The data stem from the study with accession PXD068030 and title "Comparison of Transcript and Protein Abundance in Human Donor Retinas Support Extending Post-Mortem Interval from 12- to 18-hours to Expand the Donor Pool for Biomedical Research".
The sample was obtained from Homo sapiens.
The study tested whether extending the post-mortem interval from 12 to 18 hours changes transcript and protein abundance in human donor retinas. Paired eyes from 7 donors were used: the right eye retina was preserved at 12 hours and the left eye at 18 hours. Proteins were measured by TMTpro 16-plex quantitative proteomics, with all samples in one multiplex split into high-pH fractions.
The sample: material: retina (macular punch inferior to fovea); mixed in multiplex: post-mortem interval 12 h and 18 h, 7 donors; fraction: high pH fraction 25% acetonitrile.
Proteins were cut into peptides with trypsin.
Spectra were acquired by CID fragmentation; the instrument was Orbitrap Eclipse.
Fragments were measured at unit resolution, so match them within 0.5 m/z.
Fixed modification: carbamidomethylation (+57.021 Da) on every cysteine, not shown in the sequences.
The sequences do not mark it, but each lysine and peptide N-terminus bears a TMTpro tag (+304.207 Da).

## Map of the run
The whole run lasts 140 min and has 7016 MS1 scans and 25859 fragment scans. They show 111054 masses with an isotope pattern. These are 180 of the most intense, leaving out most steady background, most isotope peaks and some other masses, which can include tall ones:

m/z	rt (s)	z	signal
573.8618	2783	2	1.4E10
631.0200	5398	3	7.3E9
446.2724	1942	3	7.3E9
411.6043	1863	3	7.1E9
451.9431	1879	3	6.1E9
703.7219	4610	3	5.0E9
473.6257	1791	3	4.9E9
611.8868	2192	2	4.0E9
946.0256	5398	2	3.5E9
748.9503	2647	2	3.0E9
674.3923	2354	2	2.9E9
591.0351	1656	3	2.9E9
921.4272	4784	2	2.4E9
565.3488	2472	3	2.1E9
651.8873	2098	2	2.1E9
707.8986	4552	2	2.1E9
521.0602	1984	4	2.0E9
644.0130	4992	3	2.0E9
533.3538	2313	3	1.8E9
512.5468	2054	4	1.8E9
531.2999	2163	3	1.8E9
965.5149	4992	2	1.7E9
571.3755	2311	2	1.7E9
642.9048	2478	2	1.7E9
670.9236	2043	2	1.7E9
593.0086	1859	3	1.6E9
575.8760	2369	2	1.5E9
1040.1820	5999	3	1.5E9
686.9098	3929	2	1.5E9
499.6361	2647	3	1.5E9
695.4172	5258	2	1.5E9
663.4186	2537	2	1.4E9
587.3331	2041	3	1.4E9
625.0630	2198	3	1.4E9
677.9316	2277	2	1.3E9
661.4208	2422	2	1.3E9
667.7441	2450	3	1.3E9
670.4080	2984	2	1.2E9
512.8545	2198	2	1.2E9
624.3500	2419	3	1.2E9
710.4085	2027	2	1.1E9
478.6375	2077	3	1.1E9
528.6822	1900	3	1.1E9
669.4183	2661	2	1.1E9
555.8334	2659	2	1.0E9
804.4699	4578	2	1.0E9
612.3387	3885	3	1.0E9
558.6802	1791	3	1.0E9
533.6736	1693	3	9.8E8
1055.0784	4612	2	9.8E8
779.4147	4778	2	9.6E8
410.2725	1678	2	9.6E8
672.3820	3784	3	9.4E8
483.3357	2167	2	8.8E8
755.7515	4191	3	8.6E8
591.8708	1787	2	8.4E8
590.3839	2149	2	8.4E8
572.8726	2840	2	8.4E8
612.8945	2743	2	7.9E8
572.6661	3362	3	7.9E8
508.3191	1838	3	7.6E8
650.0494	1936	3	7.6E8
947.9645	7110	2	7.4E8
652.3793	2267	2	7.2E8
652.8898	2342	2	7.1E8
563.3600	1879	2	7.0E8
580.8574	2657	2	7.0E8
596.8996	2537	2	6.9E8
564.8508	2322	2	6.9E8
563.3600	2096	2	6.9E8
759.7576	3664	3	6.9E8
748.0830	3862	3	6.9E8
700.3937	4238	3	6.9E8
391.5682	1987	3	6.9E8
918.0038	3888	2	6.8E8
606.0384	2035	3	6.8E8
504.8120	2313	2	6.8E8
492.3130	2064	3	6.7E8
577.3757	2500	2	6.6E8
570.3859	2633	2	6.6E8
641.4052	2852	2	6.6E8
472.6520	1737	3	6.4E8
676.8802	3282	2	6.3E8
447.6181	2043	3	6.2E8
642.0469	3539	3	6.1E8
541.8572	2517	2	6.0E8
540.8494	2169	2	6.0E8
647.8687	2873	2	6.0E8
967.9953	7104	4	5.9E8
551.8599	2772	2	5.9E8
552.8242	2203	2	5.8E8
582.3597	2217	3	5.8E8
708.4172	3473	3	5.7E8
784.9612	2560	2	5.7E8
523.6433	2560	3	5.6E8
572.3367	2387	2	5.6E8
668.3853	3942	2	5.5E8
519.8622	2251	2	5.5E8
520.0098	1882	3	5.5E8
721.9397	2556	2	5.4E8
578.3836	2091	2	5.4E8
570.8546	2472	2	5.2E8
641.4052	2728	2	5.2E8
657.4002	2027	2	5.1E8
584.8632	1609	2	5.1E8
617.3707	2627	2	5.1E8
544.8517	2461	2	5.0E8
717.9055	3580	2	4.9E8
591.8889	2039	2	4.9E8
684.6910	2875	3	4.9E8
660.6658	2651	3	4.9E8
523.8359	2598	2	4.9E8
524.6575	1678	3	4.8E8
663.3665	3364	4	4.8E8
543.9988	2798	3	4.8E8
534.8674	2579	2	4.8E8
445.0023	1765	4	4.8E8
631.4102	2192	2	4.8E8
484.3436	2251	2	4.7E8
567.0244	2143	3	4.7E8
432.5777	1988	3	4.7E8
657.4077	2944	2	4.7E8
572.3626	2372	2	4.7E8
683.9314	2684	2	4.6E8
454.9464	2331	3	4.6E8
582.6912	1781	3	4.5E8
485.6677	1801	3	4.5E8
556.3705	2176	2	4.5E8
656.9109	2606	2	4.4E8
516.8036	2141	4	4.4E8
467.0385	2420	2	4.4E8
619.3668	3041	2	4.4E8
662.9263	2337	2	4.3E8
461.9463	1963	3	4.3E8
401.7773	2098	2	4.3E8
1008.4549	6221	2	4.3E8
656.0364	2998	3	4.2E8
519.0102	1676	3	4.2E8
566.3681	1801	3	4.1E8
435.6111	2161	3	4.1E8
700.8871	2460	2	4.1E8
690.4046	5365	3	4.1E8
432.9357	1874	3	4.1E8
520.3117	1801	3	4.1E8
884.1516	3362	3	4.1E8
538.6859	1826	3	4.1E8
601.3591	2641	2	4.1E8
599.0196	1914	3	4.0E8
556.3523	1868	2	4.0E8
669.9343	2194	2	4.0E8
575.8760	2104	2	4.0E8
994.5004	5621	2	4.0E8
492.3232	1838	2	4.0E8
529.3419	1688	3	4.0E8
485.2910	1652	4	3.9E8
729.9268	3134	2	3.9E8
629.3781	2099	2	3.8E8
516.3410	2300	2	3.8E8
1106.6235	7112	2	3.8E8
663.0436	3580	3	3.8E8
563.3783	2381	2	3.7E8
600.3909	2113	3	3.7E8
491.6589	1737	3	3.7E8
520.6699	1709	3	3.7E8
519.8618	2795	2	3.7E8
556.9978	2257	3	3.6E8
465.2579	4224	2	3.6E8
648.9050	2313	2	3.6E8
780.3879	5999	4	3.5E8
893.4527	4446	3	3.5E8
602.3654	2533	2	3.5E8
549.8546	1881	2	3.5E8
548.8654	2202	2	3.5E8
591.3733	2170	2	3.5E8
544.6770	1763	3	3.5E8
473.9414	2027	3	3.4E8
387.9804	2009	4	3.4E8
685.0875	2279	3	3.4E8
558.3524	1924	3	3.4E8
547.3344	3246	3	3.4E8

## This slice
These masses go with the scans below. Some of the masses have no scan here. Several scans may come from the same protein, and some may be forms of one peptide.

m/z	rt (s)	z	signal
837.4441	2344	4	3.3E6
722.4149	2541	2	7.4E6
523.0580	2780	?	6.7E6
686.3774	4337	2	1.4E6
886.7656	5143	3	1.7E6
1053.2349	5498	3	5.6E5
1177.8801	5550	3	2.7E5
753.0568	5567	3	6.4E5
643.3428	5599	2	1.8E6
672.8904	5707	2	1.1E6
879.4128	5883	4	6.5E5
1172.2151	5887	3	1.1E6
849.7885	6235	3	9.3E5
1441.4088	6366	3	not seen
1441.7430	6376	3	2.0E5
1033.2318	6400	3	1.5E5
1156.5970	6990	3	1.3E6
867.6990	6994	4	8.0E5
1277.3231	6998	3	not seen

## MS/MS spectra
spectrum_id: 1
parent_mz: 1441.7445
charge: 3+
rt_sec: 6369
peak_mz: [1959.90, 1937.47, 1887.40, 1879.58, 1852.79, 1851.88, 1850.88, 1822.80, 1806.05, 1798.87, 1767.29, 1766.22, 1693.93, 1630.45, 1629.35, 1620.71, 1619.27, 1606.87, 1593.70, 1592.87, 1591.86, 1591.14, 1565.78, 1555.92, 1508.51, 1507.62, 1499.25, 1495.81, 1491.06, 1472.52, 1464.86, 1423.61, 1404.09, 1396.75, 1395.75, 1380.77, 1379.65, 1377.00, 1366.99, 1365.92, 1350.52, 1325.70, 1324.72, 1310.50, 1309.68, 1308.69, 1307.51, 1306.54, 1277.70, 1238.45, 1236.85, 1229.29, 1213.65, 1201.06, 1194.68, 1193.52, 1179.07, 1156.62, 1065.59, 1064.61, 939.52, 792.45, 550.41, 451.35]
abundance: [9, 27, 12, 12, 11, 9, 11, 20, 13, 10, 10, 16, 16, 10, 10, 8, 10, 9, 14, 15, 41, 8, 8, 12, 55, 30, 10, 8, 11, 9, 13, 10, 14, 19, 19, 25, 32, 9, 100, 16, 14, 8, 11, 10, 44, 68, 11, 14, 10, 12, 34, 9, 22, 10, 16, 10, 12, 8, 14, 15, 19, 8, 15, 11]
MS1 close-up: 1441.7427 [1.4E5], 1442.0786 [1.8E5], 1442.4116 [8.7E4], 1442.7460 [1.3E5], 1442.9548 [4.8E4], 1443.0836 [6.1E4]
Labelled peaks:
451.35 → y1
550.41 → y2
792.45 → y4
939.52 → y5
1324.72 → y8
1395.75 → y9
1959.90 → y14
1201.06 → y18 2+
1236.85 → y19 2+
1423.61 → y23 2+
1472.52 → y24 2+
1507.62 → y25 2+
1565.78 → y26 2+
1064.61 → b7
1193.52 → b8
1308.69 → b9
1379.65 → b10
1591.86 → b12
1850.88 → b15
1350.52 → b23 2+
1766.22 → b30 2+
1887.40 → b32 2+
1606.87 → y11-NH3
1806.05 → y13-NH3
1619.27 → b28-NH3 2+ or b28-H2O 2+
1309.68 → b9 isotope
1325.70 → y8 isotope
1380.77 → b10 isotope
1396.75 → y9 isotope
1592.87 → b12 isotope
1851.88 → b15 isotope
Candidate: NFTQGLVEDAPDGSDASQLLHQAEVAQQEFLEVK picked at isotope +1
Certainty: 60%
Could also be: N[Deamidated]FTQGLVEDAPDGSDASQLLHQAEVAQQEFLEVK [20%]; NFTQ[Deamidated]GLVEDAPDGSDASQLLHQAEVAQQEFLEVK [10%]
The extra dalton could be deamidation or an isotope peak.

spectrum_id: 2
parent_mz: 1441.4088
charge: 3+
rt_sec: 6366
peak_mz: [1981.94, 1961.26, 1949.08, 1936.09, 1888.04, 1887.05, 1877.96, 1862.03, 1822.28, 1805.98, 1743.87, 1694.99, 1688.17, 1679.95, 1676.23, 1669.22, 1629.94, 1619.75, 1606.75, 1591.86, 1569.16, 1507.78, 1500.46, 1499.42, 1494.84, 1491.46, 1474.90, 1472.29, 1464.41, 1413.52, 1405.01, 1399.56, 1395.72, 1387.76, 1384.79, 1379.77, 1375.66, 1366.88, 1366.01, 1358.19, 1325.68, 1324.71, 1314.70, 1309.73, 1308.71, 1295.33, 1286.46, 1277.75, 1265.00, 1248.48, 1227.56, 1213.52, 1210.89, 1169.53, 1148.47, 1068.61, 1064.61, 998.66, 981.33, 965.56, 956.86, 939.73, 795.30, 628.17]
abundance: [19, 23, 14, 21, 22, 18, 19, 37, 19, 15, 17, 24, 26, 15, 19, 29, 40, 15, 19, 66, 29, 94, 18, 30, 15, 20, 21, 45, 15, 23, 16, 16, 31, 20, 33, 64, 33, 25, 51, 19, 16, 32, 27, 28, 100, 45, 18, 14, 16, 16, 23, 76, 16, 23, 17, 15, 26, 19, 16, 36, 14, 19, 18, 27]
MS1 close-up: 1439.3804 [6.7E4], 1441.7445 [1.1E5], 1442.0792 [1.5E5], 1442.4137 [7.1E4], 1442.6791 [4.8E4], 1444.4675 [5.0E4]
Labelled peaks:
939.73 → y5
1068.61 → y6
1324.71 → y8
1395.72 → y9
1494.84 → y10
1694.99 → y12
1366.01 → y22 2+
1472.29 → y24 2+
1507.78 → y25 2+
1629.94 → y27 2+
965.56 → b6
1064.61 → b7
1308.71 → b9
1379.77 → b10
1591.86 → b12
1314.70 → b22 2+
1464.41 → b25 2+
1822.28 → b31 2+
1887.05 → b32 2+
1805.98 → y13-NH3
1877.96 → b32-H2O 2+
1309.73 → b9 isotope
1325.68 → y8 isotope
Candidate: NFTQGLVEDAPDGSDASQLLHQAEVAQQEFLEVK
Certainty: 90%
Could also be: none close

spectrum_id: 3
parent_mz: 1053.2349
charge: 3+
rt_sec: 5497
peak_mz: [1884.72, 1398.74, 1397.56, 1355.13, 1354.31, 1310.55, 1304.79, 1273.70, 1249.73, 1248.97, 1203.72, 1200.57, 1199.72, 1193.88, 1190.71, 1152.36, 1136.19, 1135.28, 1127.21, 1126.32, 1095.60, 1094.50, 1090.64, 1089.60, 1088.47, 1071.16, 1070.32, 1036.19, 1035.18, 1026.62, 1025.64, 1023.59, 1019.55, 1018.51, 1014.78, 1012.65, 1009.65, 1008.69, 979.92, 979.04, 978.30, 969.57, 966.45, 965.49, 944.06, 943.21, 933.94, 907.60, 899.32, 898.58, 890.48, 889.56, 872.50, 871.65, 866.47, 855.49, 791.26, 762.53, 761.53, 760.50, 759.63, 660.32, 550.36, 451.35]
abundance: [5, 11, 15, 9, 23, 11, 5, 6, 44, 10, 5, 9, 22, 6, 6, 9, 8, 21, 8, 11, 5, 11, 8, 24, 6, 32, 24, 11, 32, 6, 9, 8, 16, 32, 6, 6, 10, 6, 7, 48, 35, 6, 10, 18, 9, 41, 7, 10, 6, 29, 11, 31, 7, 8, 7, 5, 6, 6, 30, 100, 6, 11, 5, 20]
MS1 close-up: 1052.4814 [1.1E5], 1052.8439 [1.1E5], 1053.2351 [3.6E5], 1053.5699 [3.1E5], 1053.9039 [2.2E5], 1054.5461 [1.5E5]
Labelled peaks:
451.35 → y1
550.36 → y2
760.50 → y4
889.56 → y5
1018.51 → y6
1089.60 → y7
1273.70 → y9
866.47 → b6
965.49 → b7
1094.50 → b8
1310.55 → b10
1397.56 → b11
907.60 → b15 2+
943.21 → b16 2+
978.30 → b17 2+
1035.18 → b18 2+
1070.32 → b19 2+
1135.28 → b20 2+
1199.72 → b21 2+
1304.79 → b23 2+
1354.31 → b24 2+
1023.59 → y17-H2O 2+
898.58 → b15-H2O 2+
933.94 → b16-H2O 2+
969.57 → b17-H2O 2+
1126.32 → b20-H2O 2+
1190.71 → b21-H2O 2+
761.53 → y4 isotope
890.48 → y5 isotope
966.45 → b7 isotope
1019.55 → y6 isotope
1090.64 → y7 isotope
1095.60 → b8 isotope
Candidate: GQGATFVETDSPFTAAALAEEPLVK
Certainty: 99%
Could also be: none close

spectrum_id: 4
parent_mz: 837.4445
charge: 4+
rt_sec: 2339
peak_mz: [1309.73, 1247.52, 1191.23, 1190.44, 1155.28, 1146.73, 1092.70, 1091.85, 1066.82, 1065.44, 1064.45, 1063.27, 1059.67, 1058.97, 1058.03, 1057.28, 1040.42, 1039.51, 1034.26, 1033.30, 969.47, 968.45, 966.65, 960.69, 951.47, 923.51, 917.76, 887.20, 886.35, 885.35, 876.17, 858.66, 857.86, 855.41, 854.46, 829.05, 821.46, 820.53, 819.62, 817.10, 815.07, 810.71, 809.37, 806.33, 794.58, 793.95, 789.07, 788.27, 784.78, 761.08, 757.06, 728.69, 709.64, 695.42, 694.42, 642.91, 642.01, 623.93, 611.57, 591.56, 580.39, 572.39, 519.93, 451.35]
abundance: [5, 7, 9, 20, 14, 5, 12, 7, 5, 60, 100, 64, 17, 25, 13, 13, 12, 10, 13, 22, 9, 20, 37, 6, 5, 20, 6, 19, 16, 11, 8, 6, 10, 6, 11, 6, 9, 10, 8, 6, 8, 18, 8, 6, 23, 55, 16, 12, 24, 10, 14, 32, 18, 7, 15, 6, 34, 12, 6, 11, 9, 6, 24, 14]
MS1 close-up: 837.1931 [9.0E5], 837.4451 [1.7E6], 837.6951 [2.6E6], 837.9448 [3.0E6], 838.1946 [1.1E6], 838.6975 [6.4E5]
Labelled peaks:
451.35 → y1
580.39 → y2
694.42 → y3
854.46 → y4
968.45 → y5
611.57 → y8 2+
817.10 → y12 2+
1033.30 → y13 2+
1155.28 → y15 2+
794.58 → b2
923.51 → b3
519.93 → b4 2+
642.01 → b6 2+
1063.27 → b11 2+
728.69 → b12 3+
761.08 → b13 3+
1190.44 → b14 2+
793.95 → b14 3+
951.47 → y5-NH3
695.42 → y3 isotope
855.41 → y4 isotope
969.47 → y5 isotope
Candidate: KGEDEDKGPPCGPVNCNEK
Certainty: 99%
Could also be: none close

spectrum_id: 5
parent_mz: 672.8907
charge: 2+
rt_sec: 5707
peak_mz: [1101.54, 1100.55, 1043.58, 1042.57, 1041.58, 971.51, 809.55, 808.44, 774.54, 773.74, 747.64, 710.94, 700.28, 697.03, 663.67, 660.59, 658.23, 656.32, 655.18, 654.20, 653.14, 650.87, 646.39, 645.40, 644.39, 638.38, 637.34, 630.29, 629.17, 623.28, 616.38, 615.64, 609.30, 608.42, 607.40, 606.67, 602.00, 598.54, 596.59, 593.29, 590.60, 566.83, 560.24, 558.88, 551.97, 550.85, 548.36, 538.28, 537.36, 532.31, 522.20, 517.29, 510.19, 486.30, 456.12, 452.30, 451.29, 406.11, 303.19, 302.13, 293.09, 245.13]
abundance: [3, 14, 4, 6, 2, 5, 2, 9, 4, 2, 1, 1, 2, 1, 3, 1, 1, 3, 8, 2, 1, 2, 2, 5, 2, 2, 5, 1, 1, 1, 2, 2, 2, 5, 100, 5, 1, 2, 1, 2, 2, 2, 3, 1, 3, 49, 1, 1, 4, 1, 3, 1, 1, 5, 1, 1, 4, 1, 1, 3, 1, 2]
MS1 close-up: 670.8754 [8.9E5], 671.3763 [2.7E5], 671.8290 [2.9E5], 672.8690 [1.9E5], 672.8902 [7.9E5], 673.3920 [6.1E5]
Labelled peaks:
537.36 → y4
645.40 → b3
808.44 → b4
971.51 → b5
1100.55 → b6
538.28 → y4 isotope
646.39 → b3 isotope
809.55 → b4 isotope
1101.54 → b6 isotope
Candidate: QVLYYELL
Certainty: 80%
Could also be: none close

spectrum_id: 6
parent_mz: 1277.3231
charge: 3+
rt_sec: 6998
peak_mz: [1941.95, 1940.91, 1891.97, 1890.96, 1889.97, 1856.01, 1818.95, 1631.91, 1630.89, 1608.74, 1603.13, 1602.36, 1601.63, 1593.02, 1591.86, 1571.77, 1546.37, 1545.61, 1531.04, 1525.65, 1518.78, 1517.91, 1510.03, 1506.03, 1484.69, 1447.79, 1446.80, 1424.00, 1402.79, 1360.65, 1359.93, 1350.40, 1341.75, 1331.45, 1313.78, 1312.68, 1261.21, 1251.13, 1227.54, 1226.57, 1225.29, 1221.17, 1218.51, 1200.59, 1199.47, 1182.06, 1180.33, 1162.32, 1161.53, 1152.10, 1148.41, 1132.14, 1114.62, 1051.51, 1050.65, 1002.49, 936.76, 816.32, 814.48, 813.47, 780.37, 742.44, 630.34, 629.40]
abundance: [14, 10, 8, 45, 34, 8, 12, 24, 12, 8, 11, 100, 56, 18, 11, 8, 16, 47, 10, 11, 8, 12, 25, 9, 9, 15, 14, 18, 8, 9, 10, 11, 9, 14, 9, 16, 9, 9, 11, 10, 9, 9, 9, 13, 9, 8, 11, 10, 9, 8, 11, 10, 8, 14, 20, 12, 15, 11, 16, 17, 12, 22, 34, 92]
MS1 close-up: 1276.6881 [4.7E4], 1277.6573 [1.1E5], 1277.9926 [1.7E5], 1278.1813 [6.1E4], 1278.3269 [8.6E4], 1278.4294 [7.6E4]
Labelled peaks:
629.40 → y5
742.44 → y6
813.47 → y7
1114.62 → y10
1940.91 → y17
1341.75 → y26 2+
1446.80 → b12
1517.91 → b13
1630.89 → b14
1818.95 → b16
1889.97 → b17
1601.63 → b29 2+
936.76 → b17-H2O 2+
630.34 → y5 isotope
1447.79 → b12 isotope
1518.78 → b13 isotope
1890.96 → b17 isotope
1941.95 → y17 isotope
Candidate: VGLCLDDAGAGLALSTAPALEETWSDVALPELDR
Certainty: 90%
Could also be: none close

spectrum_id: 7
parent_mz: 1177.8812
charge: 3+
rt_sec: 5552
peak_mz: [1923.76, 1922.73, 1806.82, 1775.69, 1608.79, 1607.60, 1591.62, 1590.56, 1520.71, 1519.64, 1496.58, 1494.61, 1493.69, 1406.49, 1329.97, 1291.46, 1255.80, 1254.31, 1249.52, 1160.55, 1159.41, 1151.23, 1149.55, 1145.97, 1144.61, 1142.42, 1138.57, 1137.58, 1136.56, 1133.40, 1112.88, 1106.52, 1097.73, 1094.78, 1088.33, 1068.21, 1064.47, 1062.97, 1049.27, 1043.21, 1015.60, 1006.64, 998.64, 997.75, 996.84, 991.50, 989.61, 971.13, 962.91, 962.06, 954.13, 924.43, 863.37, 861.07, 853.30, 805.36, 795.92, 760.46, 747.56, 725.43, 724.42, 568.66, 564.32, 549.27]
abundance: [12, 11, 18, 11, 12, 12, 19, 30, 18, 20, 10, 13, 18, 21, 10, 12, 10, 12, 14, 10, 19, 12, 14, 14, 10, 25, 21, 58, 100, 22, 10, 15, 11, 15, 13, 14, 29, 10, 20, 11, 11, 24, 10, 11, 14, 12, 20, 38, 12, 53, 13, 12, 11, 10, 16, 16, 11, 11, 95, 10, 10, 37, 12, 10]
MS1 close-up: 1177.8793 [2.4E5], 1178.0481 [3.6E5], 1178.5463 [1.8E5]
Labelled peaks:
564.32 → y2
724.42 → y3
853.30 → y4
924.43 → y5
1136.56 → y7
568.66 → y7 2+
1249.52 → y8
1493.69 → y10
747.56 → y10 2+
971.13 → y14 2+
1006.64 → y15 2+
1062.97 → y16 2+
1291.46 → b7
1406.49 → b8
1519.64 → b9
760.46 → b9 2+
1590.56 → b10
1775.69 → b12
1922.73 → b13
962.06 → b13 2+
1068.21 → b15 2+
1137.58 → y7 isotope
1494.61 → y10 isotope
1520.71 → b9 isotope
1591.62 → b10 isotope
1923.76 → b13 isotope
Candidate: EFCQCDFDIAGQFDPM[Oxidation]IPDAECLK picked at isotope +1
Certainty: 90%
Could also be: EFCQCDFDIAGQFDP[Oxidation]MIPDAECLK picked at isotope +1 [10%]
The peaks do not settle the modification site.

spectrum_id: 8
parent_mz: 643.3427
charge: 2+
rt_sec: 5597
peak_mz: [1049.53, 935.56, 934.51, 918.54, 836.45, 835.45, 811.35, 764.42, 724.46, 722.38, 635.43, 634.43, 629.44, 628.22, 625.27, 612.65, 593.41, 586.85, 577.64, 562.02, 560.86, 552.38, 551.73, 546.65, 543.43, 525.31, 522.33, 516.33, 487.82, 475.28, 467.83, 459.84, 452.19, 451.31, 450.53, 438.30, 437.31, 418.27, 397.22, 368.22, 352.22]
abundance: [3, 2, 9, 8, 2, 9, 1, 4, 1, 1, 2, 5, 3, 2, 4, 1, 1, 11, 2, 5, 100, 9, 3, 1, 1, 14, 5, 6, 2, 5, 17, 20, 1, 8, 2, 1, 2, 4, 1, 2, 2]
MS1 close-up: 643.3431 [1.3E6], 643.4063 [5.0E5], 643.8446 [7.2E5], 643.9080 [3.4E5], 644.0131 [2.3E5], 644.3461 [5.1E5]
Labelled peaks:
352.22 → y3
451.31 → y4
475.28 → b2
722.38 → b4
835.45 → b5
934.51 → b6
1049.53 → b7
634.43 → p-H2O 2+
452.19 → y4 isotope
836.45 → b5 isotope
935.56 → b6 isotope
Candidate: GISCLVDAF
Certainty: 90%
Could also be: none close

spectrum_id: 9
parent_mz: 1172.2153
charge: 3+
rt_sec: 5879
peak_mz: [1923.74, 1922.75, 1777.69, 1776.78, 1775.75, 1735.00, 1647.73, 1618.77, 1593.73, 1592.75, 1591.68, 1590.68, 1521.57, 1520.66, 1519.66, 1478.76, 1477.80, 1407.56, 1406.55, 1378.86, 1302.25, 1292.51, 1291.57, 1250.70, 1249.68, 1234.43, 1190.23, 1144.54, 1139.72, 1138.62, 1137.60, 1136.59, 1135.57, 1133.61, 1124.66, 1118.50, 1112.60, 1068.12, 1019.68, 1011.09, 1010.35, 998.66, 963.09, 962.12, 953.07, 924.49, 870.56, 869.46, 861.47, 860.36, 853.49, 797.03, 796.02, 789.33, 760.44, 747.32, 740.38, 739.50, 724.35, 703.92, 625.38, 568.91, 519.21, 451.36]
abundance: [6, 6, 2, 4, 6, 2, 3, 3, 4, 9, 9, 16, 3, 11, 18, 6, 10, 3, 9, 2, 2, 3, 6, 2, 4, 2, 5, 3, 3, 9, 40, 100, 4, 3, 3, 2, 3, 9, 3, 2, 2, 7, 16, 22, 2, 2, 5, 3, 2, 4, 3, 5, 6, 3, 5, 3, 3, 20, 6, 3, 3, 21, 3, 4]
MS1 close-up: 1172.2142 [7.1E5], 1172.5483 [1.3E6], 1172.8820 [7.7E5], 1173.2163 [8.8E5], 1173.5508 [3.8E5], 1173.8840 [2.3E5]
Labelled peaks:
451.36 → y1
724.35 → y3
853.49 → y4
924.49 → y5
1136.59 → y7
568.91 → y7 2+
1249.68 → y8
625.38 → y8 2+
1477.80 → y10
739.50 → y10 2+
1592.75 → y11
870.56 → y12 2+
998.66 → y15 2+
1112.60 → y17 2+
869.46 → b4
1144.54 → b6
1291.57 → b7
1406.55 → b8
1519.66 → b9
1590.68 → b10
1647.73 → b11
1775.75 → b12
1922.75 → b13
962.12 → b13 2+
1068.12 → b15 2+
1133.61 → b16 2+
1190.23 → b17 2+
1118.50 → y7-H2O
953.07 → b13-H2O 2+
1124.66 → b16-H2O 2+
1137.60 → y7 isotope
1250.70 → y8 isotope
1292.51 → b7 isotope
1407.56 → b8 isotope
1478.76 → y10 isotope
1520.66 → b9 isotope
1591.68 → b10 isotope
1593.73 → y11 isotope
1776.78 → b12 isotope
1923.74 → b13 isotope
Candidate: EFCQCDFDIAGQFDPMIPDAECLK
Certainty: 99%
Could also be: none close

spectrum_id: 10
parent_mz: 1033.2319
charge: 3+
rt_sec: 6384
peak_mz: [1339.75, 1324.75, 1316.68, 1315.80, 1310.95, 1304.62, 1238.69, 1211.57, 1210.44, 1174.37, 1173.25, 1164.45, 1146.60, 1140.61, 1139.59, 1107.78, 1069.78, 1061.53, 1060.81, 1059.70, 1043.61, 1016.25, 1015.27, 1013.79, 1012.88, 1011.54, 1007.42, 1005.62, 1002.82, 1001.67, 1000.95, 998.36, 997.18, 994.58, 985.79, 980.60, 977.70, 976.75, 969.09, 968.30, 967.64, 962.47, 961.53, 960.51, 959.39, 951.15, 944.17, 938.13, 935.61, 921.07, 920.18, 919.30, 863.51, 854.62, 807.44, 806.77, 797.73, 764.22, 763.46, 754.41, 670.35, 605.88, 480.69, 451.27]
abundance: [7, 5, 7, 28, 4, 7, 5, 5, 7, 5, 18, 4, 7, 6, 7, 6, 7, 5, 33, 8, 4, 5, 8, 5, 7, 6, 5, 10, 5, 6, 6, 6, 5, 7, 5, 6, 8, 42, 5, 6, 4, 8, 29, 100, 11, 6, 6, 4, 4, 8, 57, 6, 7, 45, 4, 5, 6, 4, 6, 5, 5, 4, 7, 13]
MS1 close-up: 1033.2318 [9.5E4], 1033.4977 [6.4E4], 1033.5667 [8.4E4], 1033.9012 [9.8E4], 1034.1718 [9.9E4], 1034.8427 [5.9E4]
Labelled peaks:
451.27 → y1
960.51 → y6
1059.70 → y7
1146.60 → y8
1139.59 → b8
1339.75 → b10
920.18 → b15 2+
976.75 → b16 2+
854.62 → b14-H2O 2+
1060.81 → b18-H2O 2+
961.53 → y6 isotope
1140.61 → b8 isotope
Candidate: SGSYEVIVAEGESLLLSVPPGEEK
Certainty: 90%
Could also be: none close

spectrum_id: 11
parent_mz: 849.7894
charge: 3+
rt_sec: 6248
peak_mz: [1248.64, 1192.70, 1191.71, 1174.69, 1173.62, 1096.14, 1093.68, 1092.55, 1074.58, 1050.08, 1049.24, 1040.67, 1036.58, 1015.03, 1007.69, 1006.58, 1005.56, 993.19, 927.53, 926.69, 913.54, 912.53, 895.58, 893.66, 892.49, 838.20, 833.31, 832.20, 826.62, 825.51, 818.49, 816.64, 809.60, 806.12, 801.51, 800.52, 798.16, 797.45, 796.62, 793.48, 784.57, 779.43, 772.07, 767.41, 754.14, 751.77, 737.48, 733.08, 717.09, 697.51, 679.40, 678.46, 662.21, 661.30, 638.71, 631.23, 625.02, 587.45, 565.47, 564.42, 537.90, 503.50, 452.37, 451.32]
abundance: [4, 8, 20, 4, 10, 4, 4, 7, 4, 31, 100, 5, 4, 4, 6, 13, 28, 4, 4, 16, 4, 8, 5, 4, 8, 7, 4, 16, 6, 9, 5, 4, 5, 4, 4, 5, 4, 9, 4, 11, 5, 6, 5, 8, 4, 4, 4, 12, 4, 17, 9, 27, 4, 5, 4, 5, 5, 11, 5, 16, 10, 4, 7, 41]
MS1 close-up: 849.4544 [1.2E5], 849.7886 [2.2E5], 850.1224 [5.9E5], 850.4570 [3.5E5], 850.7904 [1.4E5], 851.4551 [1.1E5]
Labelled peaks:
451.32 → y1
564.42 → y2
678.46 → y3
825.51 → y4
912.53 → y5
772.07 → y11 2+
779.43 → b4
892.49 → b5
1005.56 → b6
1092.55 → b7
1191.71 → b8
1248.64 → b9
818.49 → b12 2+
1049.24 → b16 2+
1074.58 → b7-H2O
1173.62 → b8-H2O
587.45 → b8-H2O 2+
926.69 → b14-H2O 2+
452.37 → y1 isotope
565.47 → y2 isotope
679.40 → y3 isotope
826.62 → y4 isotope
893.66 → b5 isotope
913.54 → y5 isotope
1006.58 → b6 isotope
1093.68 → b7 isotope
1174.69 → b8-H2O isotope
1192.70 → b8 isotope
Candidate: MVEDLISVGEEESFNLK
Certainty: 99%
Could also be: none close

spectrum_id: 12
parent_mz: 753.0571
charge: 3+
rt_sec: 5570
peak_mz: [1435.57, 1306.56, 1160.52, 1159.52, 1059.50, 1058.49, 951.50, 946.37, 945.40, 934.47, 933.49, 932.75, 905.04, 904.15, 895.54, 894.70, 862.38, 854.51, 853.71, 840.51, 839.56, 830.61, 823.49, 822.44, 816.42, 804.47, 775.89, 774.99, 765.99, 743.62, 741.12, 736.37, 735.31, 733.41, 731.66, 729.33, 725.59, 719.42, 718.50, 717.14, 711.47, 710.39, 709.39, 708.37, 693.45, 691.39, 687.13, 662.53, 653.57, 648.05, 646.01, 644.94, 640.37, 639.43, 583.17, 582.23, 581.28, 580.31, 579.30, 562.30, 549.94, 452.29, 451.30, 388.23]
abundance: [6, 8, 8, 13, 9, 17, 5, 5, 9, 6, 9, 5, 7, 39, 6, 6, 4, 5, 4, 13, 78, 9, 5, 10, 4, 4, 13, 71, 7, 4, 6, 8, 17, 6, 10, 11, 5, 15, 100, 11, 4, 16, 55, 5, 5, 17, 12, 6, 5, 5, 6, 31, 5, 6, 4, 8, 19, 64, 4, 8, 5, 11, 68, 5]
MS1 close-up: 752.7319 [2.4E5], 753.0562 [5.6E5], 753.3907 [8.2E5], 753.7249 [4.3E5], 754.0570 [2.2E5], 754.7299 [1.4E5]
Labelled peaks:
451.30 → y1
580.31 → y2
709.39 → y3
822.44 → y4
951.50 → y5
549.94 → y6 2+
729.33 → b3
816.42 → b4
945.40 → b5
1058.49 → b6
1159.52 → b7
1306.56 → b8
1435.57 → b9
718.50 → b9 2+
774.99 → b10 2+
839.56 → b11 2+
904.15 → b12 2+
562.30 → y2-H2O
691.39 → y3-H2O
804.47 → y4-H2O
933.49 → y5-H2O
644.94 → b8-H2O 2+
765.99 → b10-H2O 2+
830.61 → b11-H2O 2+
452.29 → y1 isotope
581.28 → y2 isotope
710.39 → y3 isotope
823.49 → y4 isotope
946.37 → b5 isotope
1059.50 → b6 isotope
1160.52 → b7 isotope
Candidate: NYFSELTM[Oxidation]ELEEK
Certainty: 99%
Could also be: none close

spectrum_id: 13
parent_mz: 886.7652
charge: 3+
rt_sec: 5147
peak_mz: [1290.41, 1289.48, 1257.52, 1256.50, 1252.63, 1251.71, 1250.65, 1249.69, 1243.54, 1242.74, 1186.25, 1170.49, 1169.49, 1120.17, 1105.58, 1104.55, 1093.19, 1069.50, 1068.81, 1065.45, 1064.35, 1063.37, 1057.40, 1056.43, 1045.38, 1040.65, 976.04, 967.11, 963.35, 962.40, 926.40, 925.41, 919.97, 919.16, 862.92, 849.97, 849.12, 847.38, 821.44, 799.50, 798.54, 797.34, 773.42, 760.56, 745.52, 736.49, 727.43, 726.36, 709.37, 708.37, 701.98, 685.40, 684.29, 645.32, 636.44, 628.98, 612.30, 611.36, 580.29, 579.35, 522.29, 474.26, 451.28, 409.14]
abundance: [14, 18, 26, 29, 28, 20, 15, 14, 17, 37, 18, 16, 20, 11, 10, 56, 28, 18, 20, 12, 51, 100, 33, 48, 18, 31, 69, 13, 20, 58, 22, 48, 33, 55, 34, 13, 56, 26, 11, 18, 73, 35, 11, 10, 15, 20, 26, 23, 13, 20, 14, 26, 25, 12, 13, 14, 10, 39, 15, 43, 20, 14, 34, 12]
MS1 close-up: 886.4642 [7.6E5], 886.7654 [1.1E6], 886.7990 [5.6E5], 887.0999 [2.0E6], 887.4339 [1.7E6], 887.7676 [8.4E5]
Labelled peaks:
474.26 → y3
611.36 → y4
726.36 → y5
797.34 → y6
925.41 → y7
1056.43 → y8
1169.49 → y9
1256.50 → y10
628.98 → y10 2+
685.40 → y11 2+
798.54 → y13 2+
849.12 → y14 2+
1069.50 → y17 2+
1120.17 → y18 2+
684.29 → b3
847.38 → b4
962.40 → b5
1063.37 → b6
1289.48 → b8
701.98 → b9 2+
745.52 → b10 2+
967.11 → b14 2+
1093.19 → b16 2+
1186.25 → b17 2+
1242.74 → b18 2+
736.49 → b10-H2O 2+
612.30 → y4 isotope
926.40 → y7 isotope
963.35 → b5 isotope
1057.40 → y8 isotope
1064.35 → b6 isotope
1170.49 → y9 isotope
1257.52 → y10 isotope
1290.41 → b8 isotope
Candidate: DTYYDTPELSLMQADHWLR
Certainty: 99%
Could also be: none close

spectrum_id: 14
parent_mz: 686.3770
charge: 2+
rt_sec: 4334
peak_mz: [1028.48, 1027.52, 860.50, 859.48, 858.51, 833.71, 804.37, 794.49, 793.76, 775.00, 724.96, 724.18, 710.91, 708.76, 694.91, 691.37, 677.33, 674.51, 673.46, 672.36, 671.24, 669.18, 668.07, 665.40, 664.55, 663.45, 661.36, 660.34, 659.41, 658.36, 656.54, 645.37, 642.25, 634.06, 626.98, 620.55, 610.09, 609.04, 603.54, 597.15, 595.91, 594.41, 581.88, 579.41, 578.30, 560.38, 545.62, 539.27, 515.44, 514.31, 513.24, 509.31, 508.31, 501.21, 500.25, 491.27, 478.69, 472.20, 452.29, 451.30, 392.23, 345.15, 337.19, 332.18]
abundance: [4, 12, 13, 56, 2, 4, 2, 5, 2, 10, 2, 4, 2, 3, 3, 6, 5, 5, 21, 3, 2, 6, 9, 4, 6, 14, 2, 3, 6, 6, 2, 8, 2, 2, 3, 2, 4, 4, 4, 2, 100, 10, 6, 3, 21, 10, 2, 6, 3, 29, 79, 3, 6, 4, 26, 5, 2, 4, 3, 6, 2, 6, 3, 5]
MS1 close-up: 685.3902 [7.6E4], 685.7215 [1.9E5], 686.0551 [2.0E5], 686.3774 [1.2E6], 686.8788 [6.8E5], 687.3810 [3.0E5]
Labelled peaks:
345.15 → y2
513.24 → y4
392.23 → b1
491.27 → b2
578.30 → b3
691.37 → b4
859.48 → b6
1027.52 → b8
560.38 → b3-H2O
673.46 → b4-H2O
663.45 → a4
514.31 → y4 isotope
579.41 → b3 isotope
674.51 → b4-H2O isotope
860.50 → b6 isotope
1028.48 → b8 isotope
Candidate: SVSIPAPAYY
Certainty: 99%
Could also be: none close

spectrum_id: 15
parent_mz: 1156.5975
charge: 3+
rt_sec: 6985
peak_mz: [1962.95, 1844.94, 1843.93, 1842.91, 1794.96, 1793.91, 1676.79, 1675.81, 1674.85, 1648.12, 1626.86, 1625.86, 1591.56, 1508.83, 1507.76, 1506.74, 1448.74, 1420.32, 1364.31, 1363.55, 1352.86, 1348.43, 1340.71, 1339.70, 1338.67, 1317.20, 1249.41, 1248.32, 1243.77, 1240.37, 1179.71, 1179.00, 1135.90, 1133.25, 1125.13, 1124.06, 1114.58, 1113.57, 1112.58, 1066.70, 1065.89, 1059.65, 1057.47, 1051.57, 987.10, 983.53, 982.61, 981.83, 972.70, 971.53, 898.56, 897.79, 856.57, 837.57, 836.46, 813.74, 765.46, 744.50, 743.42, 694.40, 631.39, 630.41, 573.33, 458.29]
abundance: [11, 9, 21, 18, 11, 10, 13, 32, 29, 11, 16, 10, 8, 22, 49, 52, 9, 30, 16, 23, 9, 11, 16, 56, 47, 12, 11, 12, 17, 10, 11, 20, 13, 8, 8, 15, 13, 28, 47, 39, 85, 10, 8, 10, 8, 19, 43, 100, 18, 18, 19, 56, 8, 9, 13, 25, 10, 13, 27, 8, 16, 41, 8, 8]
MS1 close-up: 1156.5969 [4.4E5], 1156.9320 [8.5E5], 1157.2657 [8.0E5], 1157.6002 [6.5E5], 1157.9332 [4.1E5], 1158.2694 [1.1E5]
Labelled peaks:
458.29 → y4
573.33 → y5
630.41 → y6
743.42 → y7
856.57 → y8
971.53 → y9
1625.86 → y14
813.74 → y14 2+
1793.91 → y16
897.79 → y16 2+
981.83 → y18 2+
1065.89 → y20 2+
1179.00 → y22 2+
694.40 → b3
765.46 → b4
836.46 → b5
1112.58 → b7
1338.67 → b9
1506.74 → b11
1674.85 → b13
1842.91 → b15
1363.55 → b22 2+
972.70 → y18-H2O 2+
1057.47 → y20-NH3 2+
1240.37 → b20-H2O 2+
631.39 → y6 isotope
744.50 → y7 isotope
837.57 → b5 isotope
1113.57 → b7 isotope
1507.76 → b11 isotope
1675.81 → b13 isotope
1794.96 → y16 isotope
1843.93 → b15 isotope
Candidate: EFLAAM[Oxidation]EPEPAPAPAPEEWLDILGN[Deamidated]GLLR
Certainty: 95%
Could also be: none close

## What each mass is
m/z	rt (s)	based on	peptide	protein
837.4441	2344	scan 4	KGEDEDKGPPCGPVNCNEK	PSME1
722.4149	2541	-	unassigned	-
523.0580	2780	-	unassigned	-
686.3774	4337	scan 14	SVSIPAPAYY	AGO3 (or a close relative)
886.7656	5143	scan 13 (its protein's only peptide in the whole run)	DTYYDTPELSLMQADHWLR	THTPA (rests on one peptide)
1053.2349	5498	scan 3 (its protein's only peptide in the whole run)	GQGATFVETDSPFTAAALAEEPLVK	ZNF407 (rests on one peptide)
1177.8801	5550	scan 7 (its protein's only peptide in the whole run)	EFCQCDFDIAGQFDPM[Oxidation]IPDAECLK picked at isotope +1 (site uncertain)	HARS2 (rests on one peptide)
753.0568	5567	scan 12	NYFSELTM[Oxidation]ELEEK	MACF1
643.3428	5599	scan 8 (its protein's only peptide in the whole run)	GISCLVDAF	RALGAPB (rests on one peptide)
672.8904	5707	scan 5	QVLYYELL (uncertain)	AGO3, if the peptide is right
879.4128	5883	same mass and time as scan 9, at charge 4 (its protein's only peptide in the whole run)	EFCQCDFDIAGQFDPMIPDAECLK	HARS2 (rests on one peptide)
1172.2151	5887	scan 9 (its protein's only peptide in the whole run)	EFCQCDFDIAGQFDPMIPDAECLK	HARS2 (rests on one peptide)
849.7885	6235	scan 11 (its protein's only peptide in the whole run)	MVEDLISVGEEESFNLK	HEATR1 (rests on one peptide)
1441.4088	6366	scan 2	NFTQGLVEDAPDGSDASQLLHQAEVAQQEFLEVK	MACF1
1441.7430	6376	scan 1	NFTQGLVEDAPDGSDASQLLHQAEVAQQEFLEVK picked at isotope +1 (uncertain)	MACF1
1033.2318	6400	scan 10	SGSYEVIVAEGESLLLSVPPGEEK	MACF1
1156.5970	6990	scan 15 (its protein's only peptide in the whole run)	EFLAAM[Oxidation]EPEPAPAPAPEEWLDILGN[Deamidated]GLLR	FKBP8 (rests on one peptide)
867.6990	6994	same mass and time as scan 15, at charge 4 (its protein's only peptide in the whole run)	EFLAAM[Oxidation]EPEPAPAPAPEEWLDILGN[Deamidated]GLLR	FKBP8 (rests on one peptide)
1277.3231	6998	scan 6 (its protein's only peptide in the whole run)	VGLCLDDAGAGLALSTAPALEETWSDVALPELDR	PCNT (rests on one peptide)

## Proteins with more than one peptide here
- Scans 1, 2, 10 and 12: 3 peptides of Microtubule-actin cross-linking factor 1, isoforms 1/2/3/4/5 (MACF1, Q9UPN3). These scans cover residues 720-732, 4852-4875 and 5076-5109 of its 7388 residues.